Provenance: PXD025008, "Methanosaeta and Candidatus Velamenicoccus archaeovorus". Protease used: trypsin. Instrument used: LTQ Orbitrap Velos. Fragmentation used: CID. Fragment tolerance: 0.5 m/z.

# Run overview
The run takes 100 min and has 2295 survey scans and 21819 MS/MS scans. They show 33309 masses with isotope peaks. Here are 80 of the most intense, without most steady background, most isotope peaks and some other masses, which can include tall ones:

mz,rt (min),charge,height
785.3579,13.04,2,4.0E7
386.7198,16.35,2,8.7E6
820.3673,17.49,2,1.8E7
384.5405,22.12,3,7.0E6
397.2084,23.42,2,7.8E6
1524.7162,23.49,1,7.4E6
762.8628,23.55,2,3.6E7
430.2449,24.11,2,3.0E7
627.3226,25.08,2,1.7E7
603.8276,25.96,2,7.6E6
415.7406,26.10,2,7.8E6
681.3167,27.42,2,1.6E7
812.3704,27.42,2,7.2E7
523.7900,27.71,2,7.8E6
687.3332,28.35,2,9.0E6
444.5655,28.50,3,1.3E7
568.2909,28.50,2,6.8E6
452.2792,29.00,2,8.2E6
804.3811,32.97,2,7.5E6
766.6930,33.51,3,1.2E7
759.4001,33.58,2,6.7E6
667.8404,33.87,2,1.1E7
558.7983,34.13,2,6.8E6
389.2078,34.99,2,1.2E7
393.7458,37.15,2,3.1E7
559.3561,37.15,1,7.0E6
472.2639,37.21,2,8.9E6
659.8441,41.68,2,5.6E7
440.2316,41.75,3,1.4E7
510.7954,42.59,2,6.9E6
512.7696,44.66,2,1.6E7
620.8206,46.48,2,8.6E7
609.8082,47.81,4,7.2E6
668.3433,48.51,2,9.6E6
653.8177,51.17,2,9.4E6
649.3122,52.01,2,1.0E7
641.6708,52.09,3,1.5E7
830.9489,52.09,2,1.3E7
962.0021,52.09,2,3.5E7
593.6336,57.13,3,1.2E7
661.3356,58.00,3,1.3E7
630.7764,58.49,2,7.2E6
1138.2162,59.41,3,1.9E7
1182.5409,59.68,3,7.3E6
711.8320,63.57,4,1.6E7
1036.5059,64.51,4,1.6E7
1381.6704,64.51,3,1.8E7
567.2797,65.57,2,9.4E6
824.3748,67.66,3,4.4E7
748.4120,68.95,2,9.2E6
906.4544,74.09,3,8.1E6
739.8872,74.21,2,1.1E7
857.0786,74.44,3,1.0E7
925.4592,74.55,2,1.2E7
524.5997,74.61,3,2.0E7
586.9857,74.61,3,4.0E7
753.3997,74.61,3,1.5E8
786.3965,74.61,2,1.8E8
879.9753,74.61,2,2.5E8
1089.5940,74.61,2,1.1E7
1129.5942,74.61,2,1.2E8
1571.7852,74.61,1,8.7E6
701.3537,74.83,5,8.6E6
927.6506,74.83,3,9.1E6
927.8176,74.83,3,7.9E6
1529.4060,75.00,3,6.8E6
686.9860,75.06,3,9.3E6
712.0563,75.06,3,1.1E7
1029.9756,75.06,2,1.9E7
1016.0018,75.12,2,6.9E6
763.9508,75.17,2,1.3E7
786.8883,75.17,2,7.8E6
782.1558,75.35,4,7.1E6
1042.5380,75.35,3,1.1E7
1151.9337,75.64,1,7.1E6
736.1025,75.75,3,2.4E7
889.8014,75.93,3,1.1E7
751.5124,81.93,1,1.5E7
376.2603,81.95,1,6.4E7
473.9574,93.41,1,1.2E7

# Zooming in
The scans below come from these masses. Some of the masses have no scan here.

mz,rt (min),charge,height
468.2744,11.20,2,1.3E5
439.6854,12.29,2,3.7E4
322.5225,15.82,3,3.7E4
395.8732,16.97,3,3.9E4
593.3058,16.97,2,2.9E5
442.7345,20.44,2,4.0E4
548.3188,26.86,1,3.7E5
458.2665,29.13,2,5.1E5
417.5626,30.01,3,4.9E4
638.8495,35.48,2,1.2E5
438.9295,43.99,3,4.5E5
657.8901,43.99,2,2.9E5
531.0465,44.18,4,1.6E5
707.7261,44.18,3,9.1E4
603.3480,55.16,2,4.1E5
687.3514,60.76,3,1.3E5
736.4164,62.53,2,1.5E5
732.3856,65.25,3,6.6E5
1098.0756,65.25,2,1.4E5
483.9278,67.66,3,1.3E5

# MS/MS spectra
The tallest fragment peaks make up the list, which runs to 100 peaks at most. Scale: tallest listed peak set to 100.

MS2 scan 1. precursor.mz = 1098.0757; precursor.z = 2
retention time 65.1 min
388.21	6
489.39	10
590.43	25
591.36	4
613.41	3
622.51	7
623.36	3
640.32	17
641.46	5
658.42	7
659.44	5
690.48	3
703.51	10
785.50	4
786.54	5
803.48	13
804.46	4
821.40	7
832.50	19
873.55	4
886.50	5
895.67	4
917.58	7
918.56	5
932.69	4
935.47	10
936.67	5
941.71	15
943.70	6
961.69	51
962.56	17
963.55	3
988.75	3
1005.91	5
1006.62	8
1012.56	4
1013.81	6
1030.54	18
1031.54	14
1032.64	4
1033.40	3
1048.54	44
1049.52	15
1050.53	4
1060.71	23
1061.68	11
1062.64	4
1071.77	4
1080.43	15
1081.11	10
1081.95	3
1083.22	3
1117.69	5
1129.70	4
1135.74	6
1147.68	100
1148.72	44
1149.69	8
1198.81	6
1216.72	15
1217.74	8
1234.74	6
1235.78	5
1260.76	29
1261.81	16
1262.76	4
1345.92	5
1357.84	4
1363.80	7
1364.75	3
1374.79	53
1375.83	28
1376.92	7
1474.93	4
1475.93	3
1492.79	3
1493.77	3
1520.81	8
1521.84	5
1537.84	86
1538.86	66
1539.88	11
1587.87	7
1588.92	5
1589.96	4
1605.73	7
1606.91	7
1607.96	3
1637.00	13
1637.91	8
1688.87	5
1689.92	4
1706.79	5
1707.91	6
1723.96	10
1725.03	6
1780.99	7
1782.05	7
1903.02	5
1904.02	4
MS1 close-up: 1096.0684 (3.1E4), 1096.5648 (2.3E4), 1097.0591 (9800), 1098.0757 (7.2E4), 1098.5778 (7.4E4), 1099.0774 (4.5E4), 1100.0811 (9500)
Peaks accounted for: 388.21 [y3], 489.39 [y4], 590.43 [y5], 591.36 [y5 isotope], 640.32 [b7-H2O], 641.46 [b7-H2O isotope], 658.42 [b7], 703.51 [y6], 803.48 [b8-H2O], 821.40 [b8], 832.50 [y7], 917.58 [b9-H2O], 935.47 [b9], 936.67 [b9 isotope], 941.71 [y17++], 961.69 [y8], 962.56 [y8 isotope], 1030.54 [b10-H2O], 1048.54 [b10], 1049.52 [b10 isotope], 1060.71 [y9], 1061.68 [y9 isotope], 1117.69 [b11-H2O], 1129.70 [y10-H2O], 1135.74 [b11], 1147.68 [y10], 1148.72 [y10 isotope], 1216.72 [b12-H2O], 1234.74 [b12], 1235.78 [b12 isotope], 1260.76 [y11], 1261.81 [y11 isotope], 1357.84 [y12-NH3], 1363.80 [b13], 1364.75 [b13 isotope], 1374.79 [y12], 1375.83 [y12 isotope], 1492.79 [b14], 1493.77 [b14 isotope], 1520.81 [y13-NH3], 1521.84 [y13-NH3 isotope], 1537.84 [y13], 1538.86 [y13 isotope], 1587.87 [b15-H2O], 1605.73 [b15], 1606.91 [b15 isotope], 1637.00 [y14], 1637.91 [y14 isotope], 1688.87 [b16-H2O], 1723.96 [y15], 1725.03 [y15 isotope], 1780.99 [y16], 1782.05 [y16 isotope], 1903.02 [b18-H2O]
Suggested sequence: IAETGSVYNLSVEEITTLQK (secure, 99%)

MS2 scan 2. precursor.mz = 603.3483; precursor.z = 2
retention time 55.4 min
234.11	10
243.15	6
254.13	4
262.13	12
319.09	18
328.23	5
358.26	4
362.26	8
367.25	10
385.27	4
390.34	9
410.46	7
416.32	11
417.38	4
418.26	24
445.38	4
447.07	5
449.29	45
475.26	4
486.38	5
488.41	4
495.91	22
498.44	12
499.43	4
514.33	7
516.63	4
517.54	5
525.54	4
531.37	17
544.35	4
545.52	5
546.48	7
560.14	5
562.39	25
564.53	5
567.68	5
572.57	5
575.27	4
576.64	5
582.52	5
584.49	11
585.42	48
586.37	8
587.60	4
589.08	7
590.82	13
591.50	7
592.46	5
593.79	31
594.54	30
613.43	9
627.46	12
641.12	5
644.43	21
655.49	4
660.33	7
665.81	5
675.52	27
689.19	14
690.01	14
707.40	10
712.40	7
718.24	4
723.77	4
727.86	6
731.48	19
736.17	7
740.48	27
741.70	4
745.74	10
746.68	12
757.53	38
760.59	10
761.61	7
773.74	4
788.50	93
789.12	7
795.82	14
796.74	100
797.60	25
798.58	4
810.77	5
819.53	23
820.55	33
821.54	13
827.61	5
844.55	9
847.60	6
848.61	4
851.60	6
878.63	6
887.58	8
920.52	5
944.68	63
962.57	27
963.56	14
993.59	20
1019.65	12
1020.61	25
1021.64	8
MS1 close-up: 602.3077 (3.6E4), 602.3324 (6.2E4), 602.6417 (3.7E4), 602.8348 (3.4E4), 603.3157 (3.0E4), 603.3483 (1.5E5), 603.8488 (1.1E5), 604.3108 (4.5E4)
Peaks accounted for: 234.11 [a2], 243.15 [y2-H2O], 262.13 [b2], 319.09 [b3], 362.26 [y3], 390.34 [a4], 418.26 [b4], 449.29 [y4], 514.33 [b5-NH3], 531.37 [b5], 544.35 [y5-H2O], 562.39 [y5], 627.46 [b6-NH3], 644.43 [b6], 675.52 [y6], 740.48 [b7-NH3], 757.53 [b7], 788.50 [y7], 827.61 [b8-NH3], 844.55 [b8], 887.58 [y8], 944.68 [y9]
Suggested sequence: NFGVLILSTNK (secure, 99%)

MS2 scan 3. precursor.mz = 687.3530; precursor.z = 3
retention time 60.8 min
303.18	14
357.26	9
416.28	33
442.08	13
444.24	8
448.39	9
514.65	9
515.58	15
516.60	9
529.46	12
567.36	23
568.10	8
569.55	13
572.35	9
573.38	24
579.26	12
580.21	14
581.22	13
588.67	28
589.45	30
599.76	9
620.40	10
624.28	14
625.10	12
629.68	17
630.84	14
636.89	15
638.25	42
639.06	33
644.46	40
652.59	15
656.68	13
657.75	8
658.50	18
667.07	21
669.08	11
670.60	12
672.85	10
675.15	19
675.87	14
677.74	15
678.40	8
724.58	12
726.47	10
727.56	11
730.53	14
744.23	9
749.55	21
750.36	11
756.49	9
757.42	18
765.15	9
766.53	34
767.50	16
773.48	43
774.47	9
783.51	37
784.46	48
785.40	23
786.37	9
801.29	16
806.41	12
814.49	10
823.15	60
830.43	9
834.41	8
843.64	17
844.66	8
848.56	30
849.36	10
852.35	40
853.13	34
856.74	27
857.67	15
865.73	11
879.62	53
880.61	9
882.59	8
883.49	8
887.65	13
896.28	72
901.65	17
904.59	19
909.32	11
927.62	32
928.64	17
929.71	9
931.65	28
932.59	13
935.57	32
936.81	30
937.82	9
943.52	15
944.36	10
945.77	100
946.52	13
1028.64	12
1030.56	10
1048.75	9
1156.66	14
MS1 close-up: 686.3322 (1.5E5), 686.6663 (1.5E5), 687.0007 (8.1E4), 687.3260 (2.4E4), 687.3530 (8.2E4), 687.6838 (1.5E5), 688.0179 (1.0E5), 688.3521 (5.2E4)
Peaks accounted for: 303.18 [y2], 357.26 [b4], 416.28 [y3], 529.46 [y4], 567.36 [y9++], 644.46 [b13++], 652.59 [y11++], 658.50 [y5], 757.42 [b8], 766.53 [b15++], 773.48 [y6], 774.47 [y6 isotope], 814.49 [b9], 823.15 [b16++], 852.35 [y15++], 879.62 [b17++], 896.28 [y16++], 904.59 [y7], 927.62 [b10], 928.64 [b10 isotope], 943.52 [b18++], 945.77 [y17++], 1028.64 [b11], 1156.66 [b12]
Suggested sequence: AVVSPSSEGITQMDEILQR (probable, 90%)

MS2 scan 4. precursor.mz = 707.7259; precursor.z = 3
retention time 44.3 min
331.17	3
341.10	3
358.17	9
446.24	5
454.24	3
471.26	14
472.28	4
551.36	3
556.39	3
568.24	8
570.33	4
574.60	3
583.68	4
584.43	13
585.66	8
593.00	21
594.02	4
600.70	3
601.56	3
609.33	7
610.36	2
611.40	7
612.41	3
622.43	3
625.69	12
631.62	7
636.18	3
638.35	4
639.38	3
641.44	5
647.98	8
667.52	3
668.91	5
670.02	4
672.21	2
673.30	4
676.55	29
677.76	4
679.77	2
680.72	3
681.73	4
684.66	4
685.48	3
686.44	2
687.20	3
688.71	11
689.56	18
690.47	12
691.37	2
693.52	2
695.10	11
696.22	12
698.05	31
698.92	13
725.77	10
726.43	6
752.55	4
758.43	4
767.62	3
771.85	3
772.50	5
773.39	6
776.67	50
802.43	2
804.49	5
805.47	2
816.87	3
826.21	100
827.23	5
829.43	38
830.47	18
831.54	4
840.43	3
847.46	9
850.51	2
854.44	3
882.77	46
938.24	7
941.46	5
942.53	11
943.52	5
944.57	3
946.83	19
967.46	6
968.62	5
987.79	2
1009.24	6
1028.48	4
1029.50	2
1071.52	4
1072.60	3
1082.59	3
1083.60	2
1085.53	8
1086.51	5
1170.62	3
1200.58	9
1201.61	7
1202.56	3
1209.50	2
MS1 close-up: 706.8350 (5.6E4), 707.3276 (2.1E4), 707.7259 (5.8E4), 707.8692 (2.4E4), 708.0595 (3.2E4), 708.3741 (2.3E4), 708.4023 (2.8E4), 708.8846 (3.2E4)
Peaks accounted for: 358.17 [b3], 471.26 [b4], 568.24 [b11++], 570.33 [b5], 676.55 [y13++], 725.77 [y14++], 776.67 [y15++], 826.21 [y16++], 829.43 [y7], 830.47 [y7 isotope], 882.77 [y17++], 946.83 [y18++]
Suggested sequence: NDQIVTVGGIHGTIINVKDK (secure, 99%)

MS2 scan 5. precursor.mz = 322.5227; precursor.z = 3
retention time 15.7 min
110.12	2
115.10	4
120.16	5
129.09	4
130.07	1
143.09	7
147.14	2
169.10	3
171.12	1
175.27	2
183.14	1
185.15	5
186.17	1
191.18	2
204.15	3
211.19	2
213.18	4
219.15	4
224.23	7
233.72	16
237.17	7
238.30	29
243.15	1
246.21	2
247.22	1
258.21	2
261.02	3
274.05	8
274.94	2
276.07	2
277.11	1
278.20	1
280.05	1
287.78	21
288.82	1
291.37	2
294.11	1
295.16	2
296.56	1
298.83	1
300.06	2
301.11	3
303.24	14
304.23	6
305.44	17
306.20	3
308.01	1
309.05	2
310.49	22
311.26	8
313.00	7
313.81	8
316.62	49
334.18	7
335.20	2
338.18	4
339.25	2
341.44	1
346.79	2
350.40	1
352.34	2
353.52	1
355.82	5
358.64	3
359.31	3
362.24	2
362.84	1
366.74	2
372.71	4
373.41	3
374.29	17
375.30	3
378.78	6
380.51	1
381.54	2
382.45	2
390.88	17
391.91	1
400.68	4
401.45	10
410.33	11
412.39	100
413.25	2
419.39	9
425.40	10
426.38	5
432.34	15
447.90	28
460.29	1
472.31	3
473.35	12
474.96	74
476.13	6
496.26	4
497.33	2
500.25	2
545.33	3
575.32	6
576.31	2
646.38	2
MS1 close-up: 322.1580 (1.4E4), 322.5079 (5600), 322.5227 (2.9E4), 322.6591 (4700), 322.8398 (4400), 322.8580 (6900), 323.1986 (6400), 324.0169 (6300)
Peaks accounted for: 147.14 [y1], 204.15 [y2], 238.30 [b5-H2O++], 287.78 [b6-H2O++], 303.24 [y3], 316.62 [precursor-H2O+++], 374.29 [y4], 375.30 [y4 isotope], 390.88 [y8++], 401.45 [b9-H2O++], 410.33 [b9++], 419.39 [y9++], 473.35 [y5]
Suggested sequence: QGGIHVAVGK (secure, 98%)

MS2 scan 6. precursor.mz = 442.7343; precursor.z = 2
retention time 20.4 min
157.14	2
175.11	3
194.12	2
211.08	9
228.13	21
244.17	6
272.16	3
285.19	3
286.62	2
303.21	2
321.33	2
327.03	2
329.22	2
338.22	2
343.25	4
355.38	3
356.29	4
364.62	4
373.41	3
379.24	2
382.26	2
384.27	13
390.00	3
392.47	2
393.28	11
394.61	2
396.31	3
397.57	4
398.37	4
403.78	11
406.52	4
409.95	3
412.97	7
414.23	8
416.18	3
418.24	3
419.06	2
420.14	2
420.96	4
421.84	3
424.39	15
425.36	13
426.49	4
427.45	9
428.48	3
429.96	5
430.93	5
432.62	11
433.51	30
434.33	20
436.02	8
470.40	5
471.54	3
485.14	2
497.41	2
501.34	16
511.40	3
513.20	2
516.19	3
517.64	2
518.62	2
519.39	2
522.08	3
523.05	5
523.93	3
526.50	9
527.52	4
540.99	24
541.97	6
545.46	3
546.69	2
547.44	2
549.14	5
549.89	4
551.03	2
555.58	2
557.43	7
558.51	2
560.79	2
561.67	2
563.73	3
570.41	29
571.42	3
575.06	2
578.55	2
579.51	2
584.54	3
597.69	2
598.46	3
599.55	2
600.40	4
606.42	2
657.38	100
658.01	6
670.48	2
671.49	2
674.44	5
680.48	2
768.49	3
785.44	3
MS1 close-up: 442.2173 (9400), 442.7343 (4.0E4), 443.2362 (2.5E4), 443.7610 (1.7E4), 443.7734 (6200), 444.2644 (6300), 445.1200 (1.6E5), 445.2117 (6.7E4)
Peaks accounted for: 175.11 [y1], 211.08 [b2-NH3], 228.13 [b2], 285.19 [b3], 338.22 [y2], 384.27 [b4], 393.28 [y6++], 433.51 [precursor-H2O++], 501.34 [y3], 547.44 [b5], 600.40 [y4], 657.38 [y5], 785.44 [y6]
Suggested sequence: VQGVYYR (secure, 99%)

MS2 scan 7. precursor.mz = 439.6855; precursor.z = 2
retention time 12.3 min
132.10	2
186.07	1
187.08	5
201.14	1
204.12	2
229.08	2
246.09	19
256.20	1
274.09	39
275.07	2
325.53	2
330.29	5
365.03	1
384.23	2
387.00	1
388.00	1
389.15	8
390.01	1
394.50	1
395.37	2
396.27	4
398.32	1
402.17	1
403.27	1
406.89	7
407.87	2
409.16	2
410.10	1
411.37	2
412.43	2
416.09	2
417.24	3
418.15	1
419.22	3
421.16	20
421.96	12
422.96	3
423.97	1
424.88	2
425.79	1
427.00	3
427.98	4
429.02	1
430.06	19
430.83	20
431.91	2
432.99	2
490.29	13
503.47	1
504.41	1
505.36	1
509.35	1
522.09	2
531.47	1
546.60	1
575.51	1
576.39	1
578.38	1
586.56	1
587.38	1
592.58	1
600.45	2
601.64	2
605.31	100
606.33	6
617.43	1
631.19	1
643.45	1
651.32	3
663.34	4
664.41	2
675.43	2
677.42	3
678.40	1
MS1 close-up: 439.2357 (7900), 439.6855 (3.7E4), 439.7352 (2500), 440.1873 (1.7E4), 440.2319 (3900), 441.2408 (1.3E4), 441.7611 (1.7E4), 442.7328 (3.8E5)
Peaks accounted for: 187.08 [y2-NH3], 246.09 [a2], 274.09 [b2], 389.15 [b3], 390.01 [b3 isotope], 396.27 [y7++], 430.83 [precursor-H2O++], 490.29 [y5], 605.31 [y6], 606.33 [y6 isotope]
Suggested sequence: SWDGNDGK (secure, 98%)

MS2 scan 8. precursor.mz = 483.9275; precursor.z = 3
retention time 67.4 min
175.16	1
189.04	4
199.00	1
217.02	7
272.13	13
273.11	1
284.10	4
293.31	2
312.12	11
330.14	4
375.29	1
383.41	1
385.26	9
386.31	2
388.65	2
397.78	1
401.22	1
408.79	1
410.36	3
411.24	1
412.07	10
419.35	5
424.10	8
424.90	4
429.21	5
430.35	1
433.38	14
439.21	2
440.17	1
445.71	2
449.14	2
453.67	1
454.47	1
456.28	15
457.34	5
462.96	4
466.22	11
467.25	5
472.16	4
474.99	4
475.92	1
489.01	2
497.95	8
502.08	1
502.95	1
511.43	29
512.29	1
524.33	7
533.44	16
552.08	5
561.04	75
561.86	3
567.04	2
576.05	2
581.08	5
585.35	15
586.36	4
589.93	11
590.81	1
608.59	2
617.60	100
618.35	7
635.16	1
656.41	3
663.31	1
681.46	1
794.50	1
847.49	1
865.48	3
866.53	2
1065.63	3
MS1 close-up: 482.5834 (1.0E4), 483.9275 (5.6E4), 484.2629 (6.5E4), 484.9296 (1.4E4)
Peaks accounted for: 189.04 [a2], 217.02 [b2], 272.13 [y2], 312.12 [b3-H2O], 330.14 [b3], 385.26 [y3], 386.31 [y3 isotope], 412.07 [y11+++], 429.21 [b4], 430.35 [b4 isotope], 433.38 [b8++], 456.28 [y4], 457.34 [y4 isotope], 497.95 [b9++], 511.43 [y9++], 524.33 [b10-H2O++], 533.44 [b10++], 561.04 [y10++], 585.35 [y5], 586.36 [y5 isotope], 589.93 [b11++], 617.60 [y11++], 656.41 [y6], 865.48 [b8], 866.53 [b8 isotope], 1065.63 [b10]
Suggested sequence: DTLVDHLAEAIPR (secure, 99%)

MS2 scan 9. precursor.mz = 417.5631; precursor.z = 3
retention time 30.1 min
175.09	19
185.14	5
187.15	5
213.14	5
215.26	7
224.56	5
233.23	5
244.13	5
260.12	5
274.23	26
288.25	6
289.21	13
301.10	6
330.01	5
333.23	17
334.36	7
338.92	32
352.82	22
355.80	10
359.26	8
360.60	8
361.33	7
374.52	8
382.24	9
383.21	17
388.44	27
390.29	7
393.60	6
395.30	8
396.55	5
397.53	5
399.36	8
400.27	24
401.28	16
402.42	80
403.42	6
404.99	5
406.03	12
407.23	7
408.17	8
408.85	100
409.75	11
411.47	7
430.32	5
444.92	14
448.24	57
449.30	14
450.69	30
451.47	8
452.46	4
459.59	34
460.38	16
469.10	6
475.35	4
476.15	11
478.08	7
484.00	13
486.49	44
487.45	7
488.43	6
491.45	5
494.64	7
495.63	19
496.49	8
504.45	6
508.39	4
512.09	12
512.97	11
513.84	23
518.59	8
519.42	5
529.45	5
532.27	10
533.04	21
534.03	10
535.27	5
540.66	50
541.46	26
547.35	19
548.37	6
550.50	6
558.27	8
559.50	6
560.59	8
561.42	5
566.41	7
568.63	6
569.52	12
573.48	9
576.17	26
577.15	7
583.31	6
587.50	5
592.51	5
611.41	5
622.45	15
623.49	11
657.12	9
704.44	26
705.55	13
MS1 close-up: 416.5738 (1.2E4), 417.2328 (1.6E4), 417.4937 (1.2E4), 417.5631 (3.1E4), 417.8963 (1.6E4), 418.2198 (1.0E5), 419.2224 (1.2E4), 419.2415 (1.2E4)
Peaks accounted for: 175.09 [y1], 274.23 [y5++], 333.23 [y3], 352.82 [b6++], 355.80 [y6++], 400.27 [a4], 402.42 [b7++], 448.24 [y4], 449.30 [y4 isotope], 459.59 [b8++], 540.66 [y9++], 547.35 [y5], 548.37 [y5 isotope], 704.44 [b6], 705.55 [b6 isotope]
Suggested sequence: GIKEIYVDGTR (secure, 99%)

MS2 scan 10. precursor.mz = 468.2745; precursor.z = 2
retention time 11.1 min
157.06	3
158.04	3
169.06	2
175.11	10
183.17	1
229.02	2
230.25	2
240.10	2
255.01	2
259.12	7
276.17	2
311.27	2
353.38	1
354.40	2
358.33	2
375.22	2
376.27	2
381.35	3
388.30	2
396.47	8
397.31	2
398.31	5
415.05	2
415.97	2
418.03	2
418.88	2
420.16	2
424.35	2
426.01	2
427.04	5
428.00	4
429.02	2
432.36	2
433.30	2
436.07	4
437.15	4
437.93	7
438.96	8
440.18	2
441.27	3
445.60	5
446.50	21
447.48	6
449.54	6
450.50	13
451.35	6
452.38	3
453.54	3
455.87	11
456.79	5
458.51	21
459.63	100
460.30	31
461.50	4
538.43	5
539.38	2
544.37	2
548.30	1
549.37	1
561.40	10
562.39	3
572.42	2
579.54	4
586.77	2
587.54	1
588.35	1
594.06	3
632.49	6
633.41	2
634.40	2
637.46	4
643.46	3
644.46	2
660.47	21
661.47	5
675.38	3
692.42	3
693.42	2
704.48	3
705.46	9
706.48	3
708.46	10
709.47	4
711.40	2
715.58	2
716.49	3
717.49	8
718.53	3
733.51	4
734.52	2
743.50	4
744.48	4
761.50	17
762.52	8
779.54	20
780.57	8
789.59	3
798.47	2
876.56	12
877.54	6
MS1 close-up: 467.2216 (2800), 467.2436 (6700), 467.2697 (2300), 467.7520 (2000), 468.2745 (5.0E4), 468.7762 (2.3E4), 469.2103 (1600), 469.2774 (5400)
Peaks accounted for: 175.11 [y1], 375.22 [y3], 398.31 [b4], 459.63 [precursor-H2O++], 538.43 [y4], 539.38 [y4 isotope], 544.37 [b5-NH3], 561.40 [b5], 562.39 [b5 isotope], 632.49 [a6], 637.46 [y5], 643.46 [b6-NH3], 660.47 [b6], 661.47 [b6 isotope], 708.46 [y6], 709.47 [y6 isotope], 733.51 [a7], 743.50 [b7-H2O], 744.48 [b7-NH3], 761.50 [b7], 779.54 [y7], 780.57 [y7 isotope]
Suggested sequence: RAAVYVTR (secure, 99%)

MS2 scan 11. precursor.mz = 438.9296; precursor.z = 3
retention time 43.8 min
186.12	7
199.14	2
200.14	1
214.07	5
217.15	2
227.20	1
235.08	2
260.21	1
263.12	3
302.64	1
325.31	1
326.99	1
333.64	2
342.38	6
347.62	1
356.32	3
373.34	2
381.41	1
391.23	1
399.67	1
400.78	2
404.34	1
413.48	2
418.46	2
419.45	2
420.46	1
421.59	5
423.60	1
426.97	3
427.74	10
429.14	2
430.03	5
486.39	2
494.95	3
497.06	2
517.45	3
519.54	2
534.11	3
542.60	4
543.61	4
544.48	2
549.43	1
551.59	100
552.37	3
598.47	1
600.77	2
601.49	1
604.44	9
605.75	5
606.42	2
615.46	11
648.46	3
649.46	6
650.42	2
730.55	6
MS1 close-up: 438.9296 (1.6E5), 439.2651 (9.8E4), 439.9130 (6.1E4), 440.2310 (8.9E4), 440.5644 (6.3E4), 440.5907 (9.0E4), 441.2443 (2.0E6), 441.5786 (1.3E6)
Peaks accounted for: 186.12 [a2], 214.07 [b2], 356.32 [b6++], 494.95 [y9++], 517.45 [y5], 551.59 [y10++], 604.44 [y6]
Suggested sequence: NVIRDISATVVK (secure, 99%)

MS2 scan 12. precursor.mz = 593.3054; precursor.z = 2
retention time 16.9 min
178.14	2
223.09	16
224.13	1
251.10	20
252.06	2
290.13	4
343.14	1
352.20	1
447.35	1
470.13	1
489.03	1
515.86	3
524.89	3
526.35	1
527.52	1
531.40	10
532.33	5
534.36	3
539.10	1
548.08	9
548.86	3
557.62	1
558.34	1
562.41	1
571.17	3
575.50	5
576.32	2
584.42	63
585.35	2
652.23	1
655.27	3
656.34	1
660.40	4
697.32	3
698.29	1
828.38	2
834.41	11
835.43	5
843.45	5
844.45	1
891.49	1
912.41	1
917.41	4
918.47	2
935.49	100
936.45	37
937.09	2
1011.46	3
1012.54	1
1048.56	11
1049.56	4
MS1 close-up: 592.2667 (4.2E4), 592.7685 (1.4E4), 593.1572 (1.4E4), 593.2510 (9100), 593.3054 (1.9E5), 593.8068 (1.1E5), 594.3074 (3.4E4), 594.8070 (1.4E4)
Peaks accounted for: 223.09 [a2], 251.10 [b2], 515.86 [y9-H2O++], 524.89 [y9++], 531.40 [y5], 584.42 [precursor-H2O++], 655.27 [b5], 656.34 [b5 isotope], 660.40 [y6], 834.41 [y7], 835.43 [y7 isotope], 912.41 [b8], 917.41 [y8-H2O], 935.49 [y8], 936.45 [y8 isotope], 1011.46 [b9], 1012.54 [b9 isotope], 1048.56 [y9], 1049.56 [y9 isotope]
Suggested sequence: HITC[+71.0371]EGTVVR (secure, 99%)

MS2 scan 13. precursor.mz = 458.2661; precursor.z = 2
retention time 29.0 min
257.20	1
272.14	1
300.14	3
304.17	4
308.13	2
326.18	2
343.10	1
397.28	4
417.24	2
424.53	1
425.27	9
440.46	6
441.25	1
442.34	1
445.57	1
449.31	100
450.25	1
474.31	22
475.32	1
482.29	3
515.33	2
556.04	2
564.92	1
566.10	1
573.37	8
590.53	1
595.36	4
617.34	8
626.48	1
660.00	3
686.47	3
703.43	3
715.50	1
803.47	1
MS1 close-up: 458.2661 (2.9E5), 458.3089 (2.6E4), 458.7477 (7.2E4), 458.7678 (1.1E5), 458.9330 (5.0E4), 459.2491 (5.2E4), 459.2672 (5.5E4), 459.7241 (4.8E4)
Peaks accounted for: 304.17 [y2], 425.27 [b4-NH3], 449.31 [precursor-H2O++], 474.31 [y4], 475.32 [y4 isotope], 482.29 [b5-NH3], 573.37 [y5], 595.36 [b6-NH3], 686.47 [y6]
Suggested sequence: QTIVGLER (probable, 95%)

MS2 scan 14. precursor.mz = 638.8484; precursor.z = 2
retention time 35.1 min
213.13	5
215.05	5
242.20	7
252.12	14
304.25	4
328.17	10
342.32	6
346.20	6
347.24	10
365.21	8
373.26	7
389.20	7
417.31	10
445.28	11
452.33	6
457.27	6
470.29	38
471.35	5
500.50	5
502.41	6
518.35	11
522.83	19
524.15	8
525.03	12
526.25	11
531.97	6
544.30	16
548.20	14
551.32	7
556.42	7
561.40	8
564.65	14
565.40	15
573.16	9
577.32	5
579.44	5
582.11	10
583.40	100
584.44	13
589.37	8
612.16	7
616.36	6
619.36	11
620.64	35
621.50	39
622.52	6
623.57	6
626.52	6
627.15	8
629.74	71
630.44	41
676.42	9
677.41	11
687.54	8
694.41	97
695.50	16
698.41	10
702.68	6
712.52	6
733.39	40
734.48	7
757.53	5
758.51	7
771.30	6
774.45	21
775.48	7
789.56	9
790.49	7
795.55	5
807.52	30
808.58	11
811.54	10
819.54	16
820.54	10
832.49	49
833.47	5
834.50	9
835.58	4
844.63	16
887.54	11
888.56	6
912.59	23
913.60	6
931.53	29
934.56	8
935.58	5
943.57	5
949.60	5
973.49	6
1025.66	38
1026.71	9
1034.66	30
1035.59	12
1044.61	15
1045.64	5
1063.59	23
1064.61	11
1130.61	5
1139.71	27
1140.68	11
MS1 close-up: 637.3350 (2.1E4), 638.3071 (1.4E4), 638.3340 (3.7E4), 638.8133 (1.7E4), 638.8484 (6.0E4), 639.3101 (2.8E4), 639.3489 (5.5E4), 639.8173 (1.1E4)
Peaks accounted for: 252.12 [b2], 347.24 [b3-H2O], 365.21 [b3], 373.26 [y3], 452.33 [y4-H2O], 470.29 [y4], 471.35 [y4 isotope], 561.40 [b5-H2O], 565.40 [y5-H2O], 579.44 [b5], 583.40 [y5], 584.44 [y5 isotope], 629.74 [precursor-H2O++], 676.42 [b6-H2O], 677.41 [b6-NH3], 694.41 [b6], 695.50 [b6 isotope], 698.41 [y6], 789.56 [b7-H2O], 807.52 [b7], 808.58 [b7 isotope], 811.54 [y7], 887.54 [b8-NH3], 888.56 [b8-NH3 isotope], 912.59 [y8], 913.60 [y8 isotope], 1025.66 [y9], 1026.71 [y9 isotope], 1130.61 [b10], 1139.71 [y10], 1140.68 [y10 isotope]
Suggested sequence: HNLTIDLPPEK (secure, 99%)

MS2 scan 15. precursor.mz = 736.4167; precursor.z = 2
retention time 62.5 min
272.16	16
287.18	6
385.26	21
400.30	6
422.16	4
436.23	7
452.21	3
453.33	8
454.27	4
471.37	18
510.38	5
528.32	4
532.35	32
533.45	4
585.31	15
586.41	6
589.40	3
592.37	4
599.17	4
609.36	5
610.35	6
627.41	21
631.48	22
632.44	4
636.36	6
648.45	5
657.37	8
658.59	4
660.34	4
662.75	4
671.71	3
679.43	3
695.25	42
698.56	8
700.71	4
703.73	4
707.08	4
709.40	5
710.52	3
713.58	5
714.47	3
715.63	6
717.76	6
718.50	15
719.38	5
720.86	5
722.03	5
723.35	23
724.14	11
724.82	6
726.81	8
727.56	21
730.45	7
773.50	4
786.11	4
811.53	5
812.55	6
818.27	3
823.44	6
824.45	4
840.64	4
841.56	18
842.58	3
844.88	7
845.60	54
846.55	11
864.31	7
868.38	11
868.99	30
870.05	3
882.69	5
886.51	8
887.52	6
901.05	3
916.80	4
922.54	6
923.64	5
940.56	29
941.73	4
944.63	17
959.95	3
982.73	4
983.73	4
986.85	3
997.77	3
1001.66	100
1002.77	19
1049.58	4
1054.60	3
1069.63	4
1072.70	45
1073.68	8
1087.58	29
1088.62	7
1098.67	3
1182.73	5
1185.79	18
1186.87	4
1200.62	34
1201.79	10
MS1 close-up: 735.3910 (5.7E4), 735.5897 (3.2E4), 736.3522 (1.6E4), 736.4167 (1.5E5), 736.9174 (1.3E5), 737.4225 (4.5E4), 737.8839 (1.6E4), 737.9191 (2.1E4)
Peaks accounted for: 272.16 [y2], 287.18 [b3], 385.26 [y3], 400.30 [b4], 453.33 [b5-H2O], 471.37 [b5], 510.38 [b6-H2O], 528.32 [b6], 532.35 [y4], 533.45 [y4 isotope], 609.36 [b7-H2O], 610.35 [b7-NH3], 627.41 [b7], 631.48 [y5], 632.44 [y5 isotope], 657.37 [y12++], 727.56 [precursor-H2O++], 730.45 [y6], 823.44 [b9-H2O], 841.56 [b9], 842.58 [b9 isotope], 845.60 [y7], 846.55 [y7 isotope], 922.54 [b10-H2O], 940.56 [b10], 941.73 [b10 isotope], 944.63 [y8], 983.73 [y9-H2O], 1001.66 [y9], 1002.77 [y9 isotope], 1069.63 [b11-H2O], 1072.70 [y10], 1073.68 [y10 isotope], 1087.58 [b11], 1088.62 [b11 isotope], 1182.73 [b12-H2O], 1185.79 [y11], 1186.87 [y11 isotope], 1200.62 [b12], 1201.79 [b12 isotope]
Suggested sequence: TGQLAGVDVVFLPR (secure, 99%)

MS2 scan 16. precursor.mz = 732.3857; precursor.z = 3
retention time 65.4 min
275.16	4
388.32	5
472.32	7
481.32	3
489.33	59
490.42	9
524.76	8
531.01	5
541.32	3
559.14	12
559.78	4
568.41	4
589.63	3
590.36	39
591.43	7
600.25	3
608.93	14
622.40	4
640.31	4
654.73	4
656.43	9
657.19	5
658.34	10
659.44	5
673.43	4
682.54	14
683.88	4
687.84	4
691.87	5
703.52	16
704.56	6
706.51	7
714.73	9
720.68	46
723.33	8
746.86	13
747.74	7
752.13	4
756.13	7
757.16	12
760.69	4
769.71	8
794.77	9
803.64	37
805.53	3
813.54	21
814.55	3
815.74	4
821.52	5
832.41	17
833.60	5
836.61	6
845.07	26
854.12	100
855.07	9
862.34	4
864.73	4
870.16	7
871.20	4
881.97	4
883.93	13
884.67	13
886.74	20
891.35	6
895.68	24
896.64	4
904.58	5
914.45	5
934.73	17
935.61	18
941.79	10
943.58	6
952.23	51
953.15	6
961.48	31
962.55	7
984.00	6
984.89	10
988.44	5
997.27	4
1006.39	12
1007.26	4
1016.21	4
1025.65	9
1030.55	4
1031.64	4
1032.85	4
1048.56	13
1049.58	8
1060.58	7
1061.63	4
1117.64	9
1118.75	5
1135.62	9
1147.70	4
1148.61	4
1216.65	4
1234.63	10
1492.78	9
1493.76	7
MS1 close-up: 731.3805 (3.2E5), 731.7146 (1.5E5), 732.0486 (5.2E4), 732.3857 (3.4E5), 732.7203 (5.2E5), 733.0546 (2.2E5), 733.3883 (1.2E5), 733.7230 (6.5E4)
Same neutral mass as scan 1, in a different charge state and at about the same time. The peaks in common include that scan's y4, y5, y6, y7, y8, y9, y10 and y17++.
Peaks accounted for: 275.16 [y2], 388.32 [y3], 489.33 [y4], 490.42 [y4 isotope], 524.76 [b10++], 541.32 [b6-H2O], 559.14 [b6], 568.41 [b11++], 590.36 [y5], 591.43 [y5 isotope], 608.93 [b12-H2O++], 640.31 [b7-H2O], 658.34 [b7], 659.44 [b7 isotope], 682.54 [b13++], 703.52 [y6], 704.56 [y6 isotope], 746.86 [b14++], 769.71 [y13++], 803.64 [b15++], 821.52 [b8], 832.41 [y7], 833.60 [y7 isotope], 845.07 [b16-H2O++], 854.12 [b16++], 895.68 [b17-H2O++], 904.58 [b17++], 935.61 [b9], 941.79 [y17++], 943.58 [y8-H2O], 952.23 [b18-H2O++], 961.48 [y8], 962.55 [y8 isotope], 1006.39 [y18++], 1030.55 [b10-H2O], 1048.56 [b10], 1049.58 [b10 isotope], 1060.58 [y9], 1061.63 [y9 isotope], 1117.64 [b11-H2O], 1118.75 [b11-H2O isotope], 1135.62 [b11], 1147.70 [y10], 1148.61 [y10 isotope], 1216.65 [b12-H2O], 1234.63 [b12], 1492.78 [b14], 1493.76 [b14 isotope]
Suggested sequence: IAETGSVYNLSVEEITTLQK (secure, 99%)

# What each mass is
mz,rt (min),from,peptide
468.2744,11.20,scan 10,RAAVYVTR
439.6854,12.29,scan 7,SWDGNDGK
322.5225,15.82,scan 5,QGGIHVAVGK
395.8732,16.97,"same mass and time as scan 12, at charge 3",HITC[+71.0371]EGTVVR
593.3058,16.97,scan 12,HITC[+71.0371]EGTVVR
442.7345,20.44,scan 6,VQGVYYR
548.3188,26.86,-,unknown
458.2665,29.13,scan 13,QTIVGLER
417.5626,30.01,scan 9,GIKEIYVDGTR
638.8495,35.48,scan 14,HNLTIDLPPEK
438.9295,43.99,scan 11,NVIRDISATVVK
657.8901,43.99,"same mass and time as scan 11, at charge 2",NVIRDISATVVK
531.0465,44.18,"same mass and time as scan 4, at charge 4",NDQIVTVGGIHGTIINVKDK
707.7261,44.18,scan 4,NDQIVTVGGIHGTIINVKDK
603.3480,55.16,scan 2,NFGVLILSTNK
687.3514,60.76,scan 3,AVVSPSSEGITQMDEILQR
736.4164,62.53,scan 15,TGQLAGVDVVFLPR
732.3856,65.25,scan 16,IAETGSVYNLSVEEITTLQK
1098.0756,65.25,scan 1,IAETGSVYNLSVEEITTLQK
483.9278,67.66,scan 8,DTLVDHLAEAIPR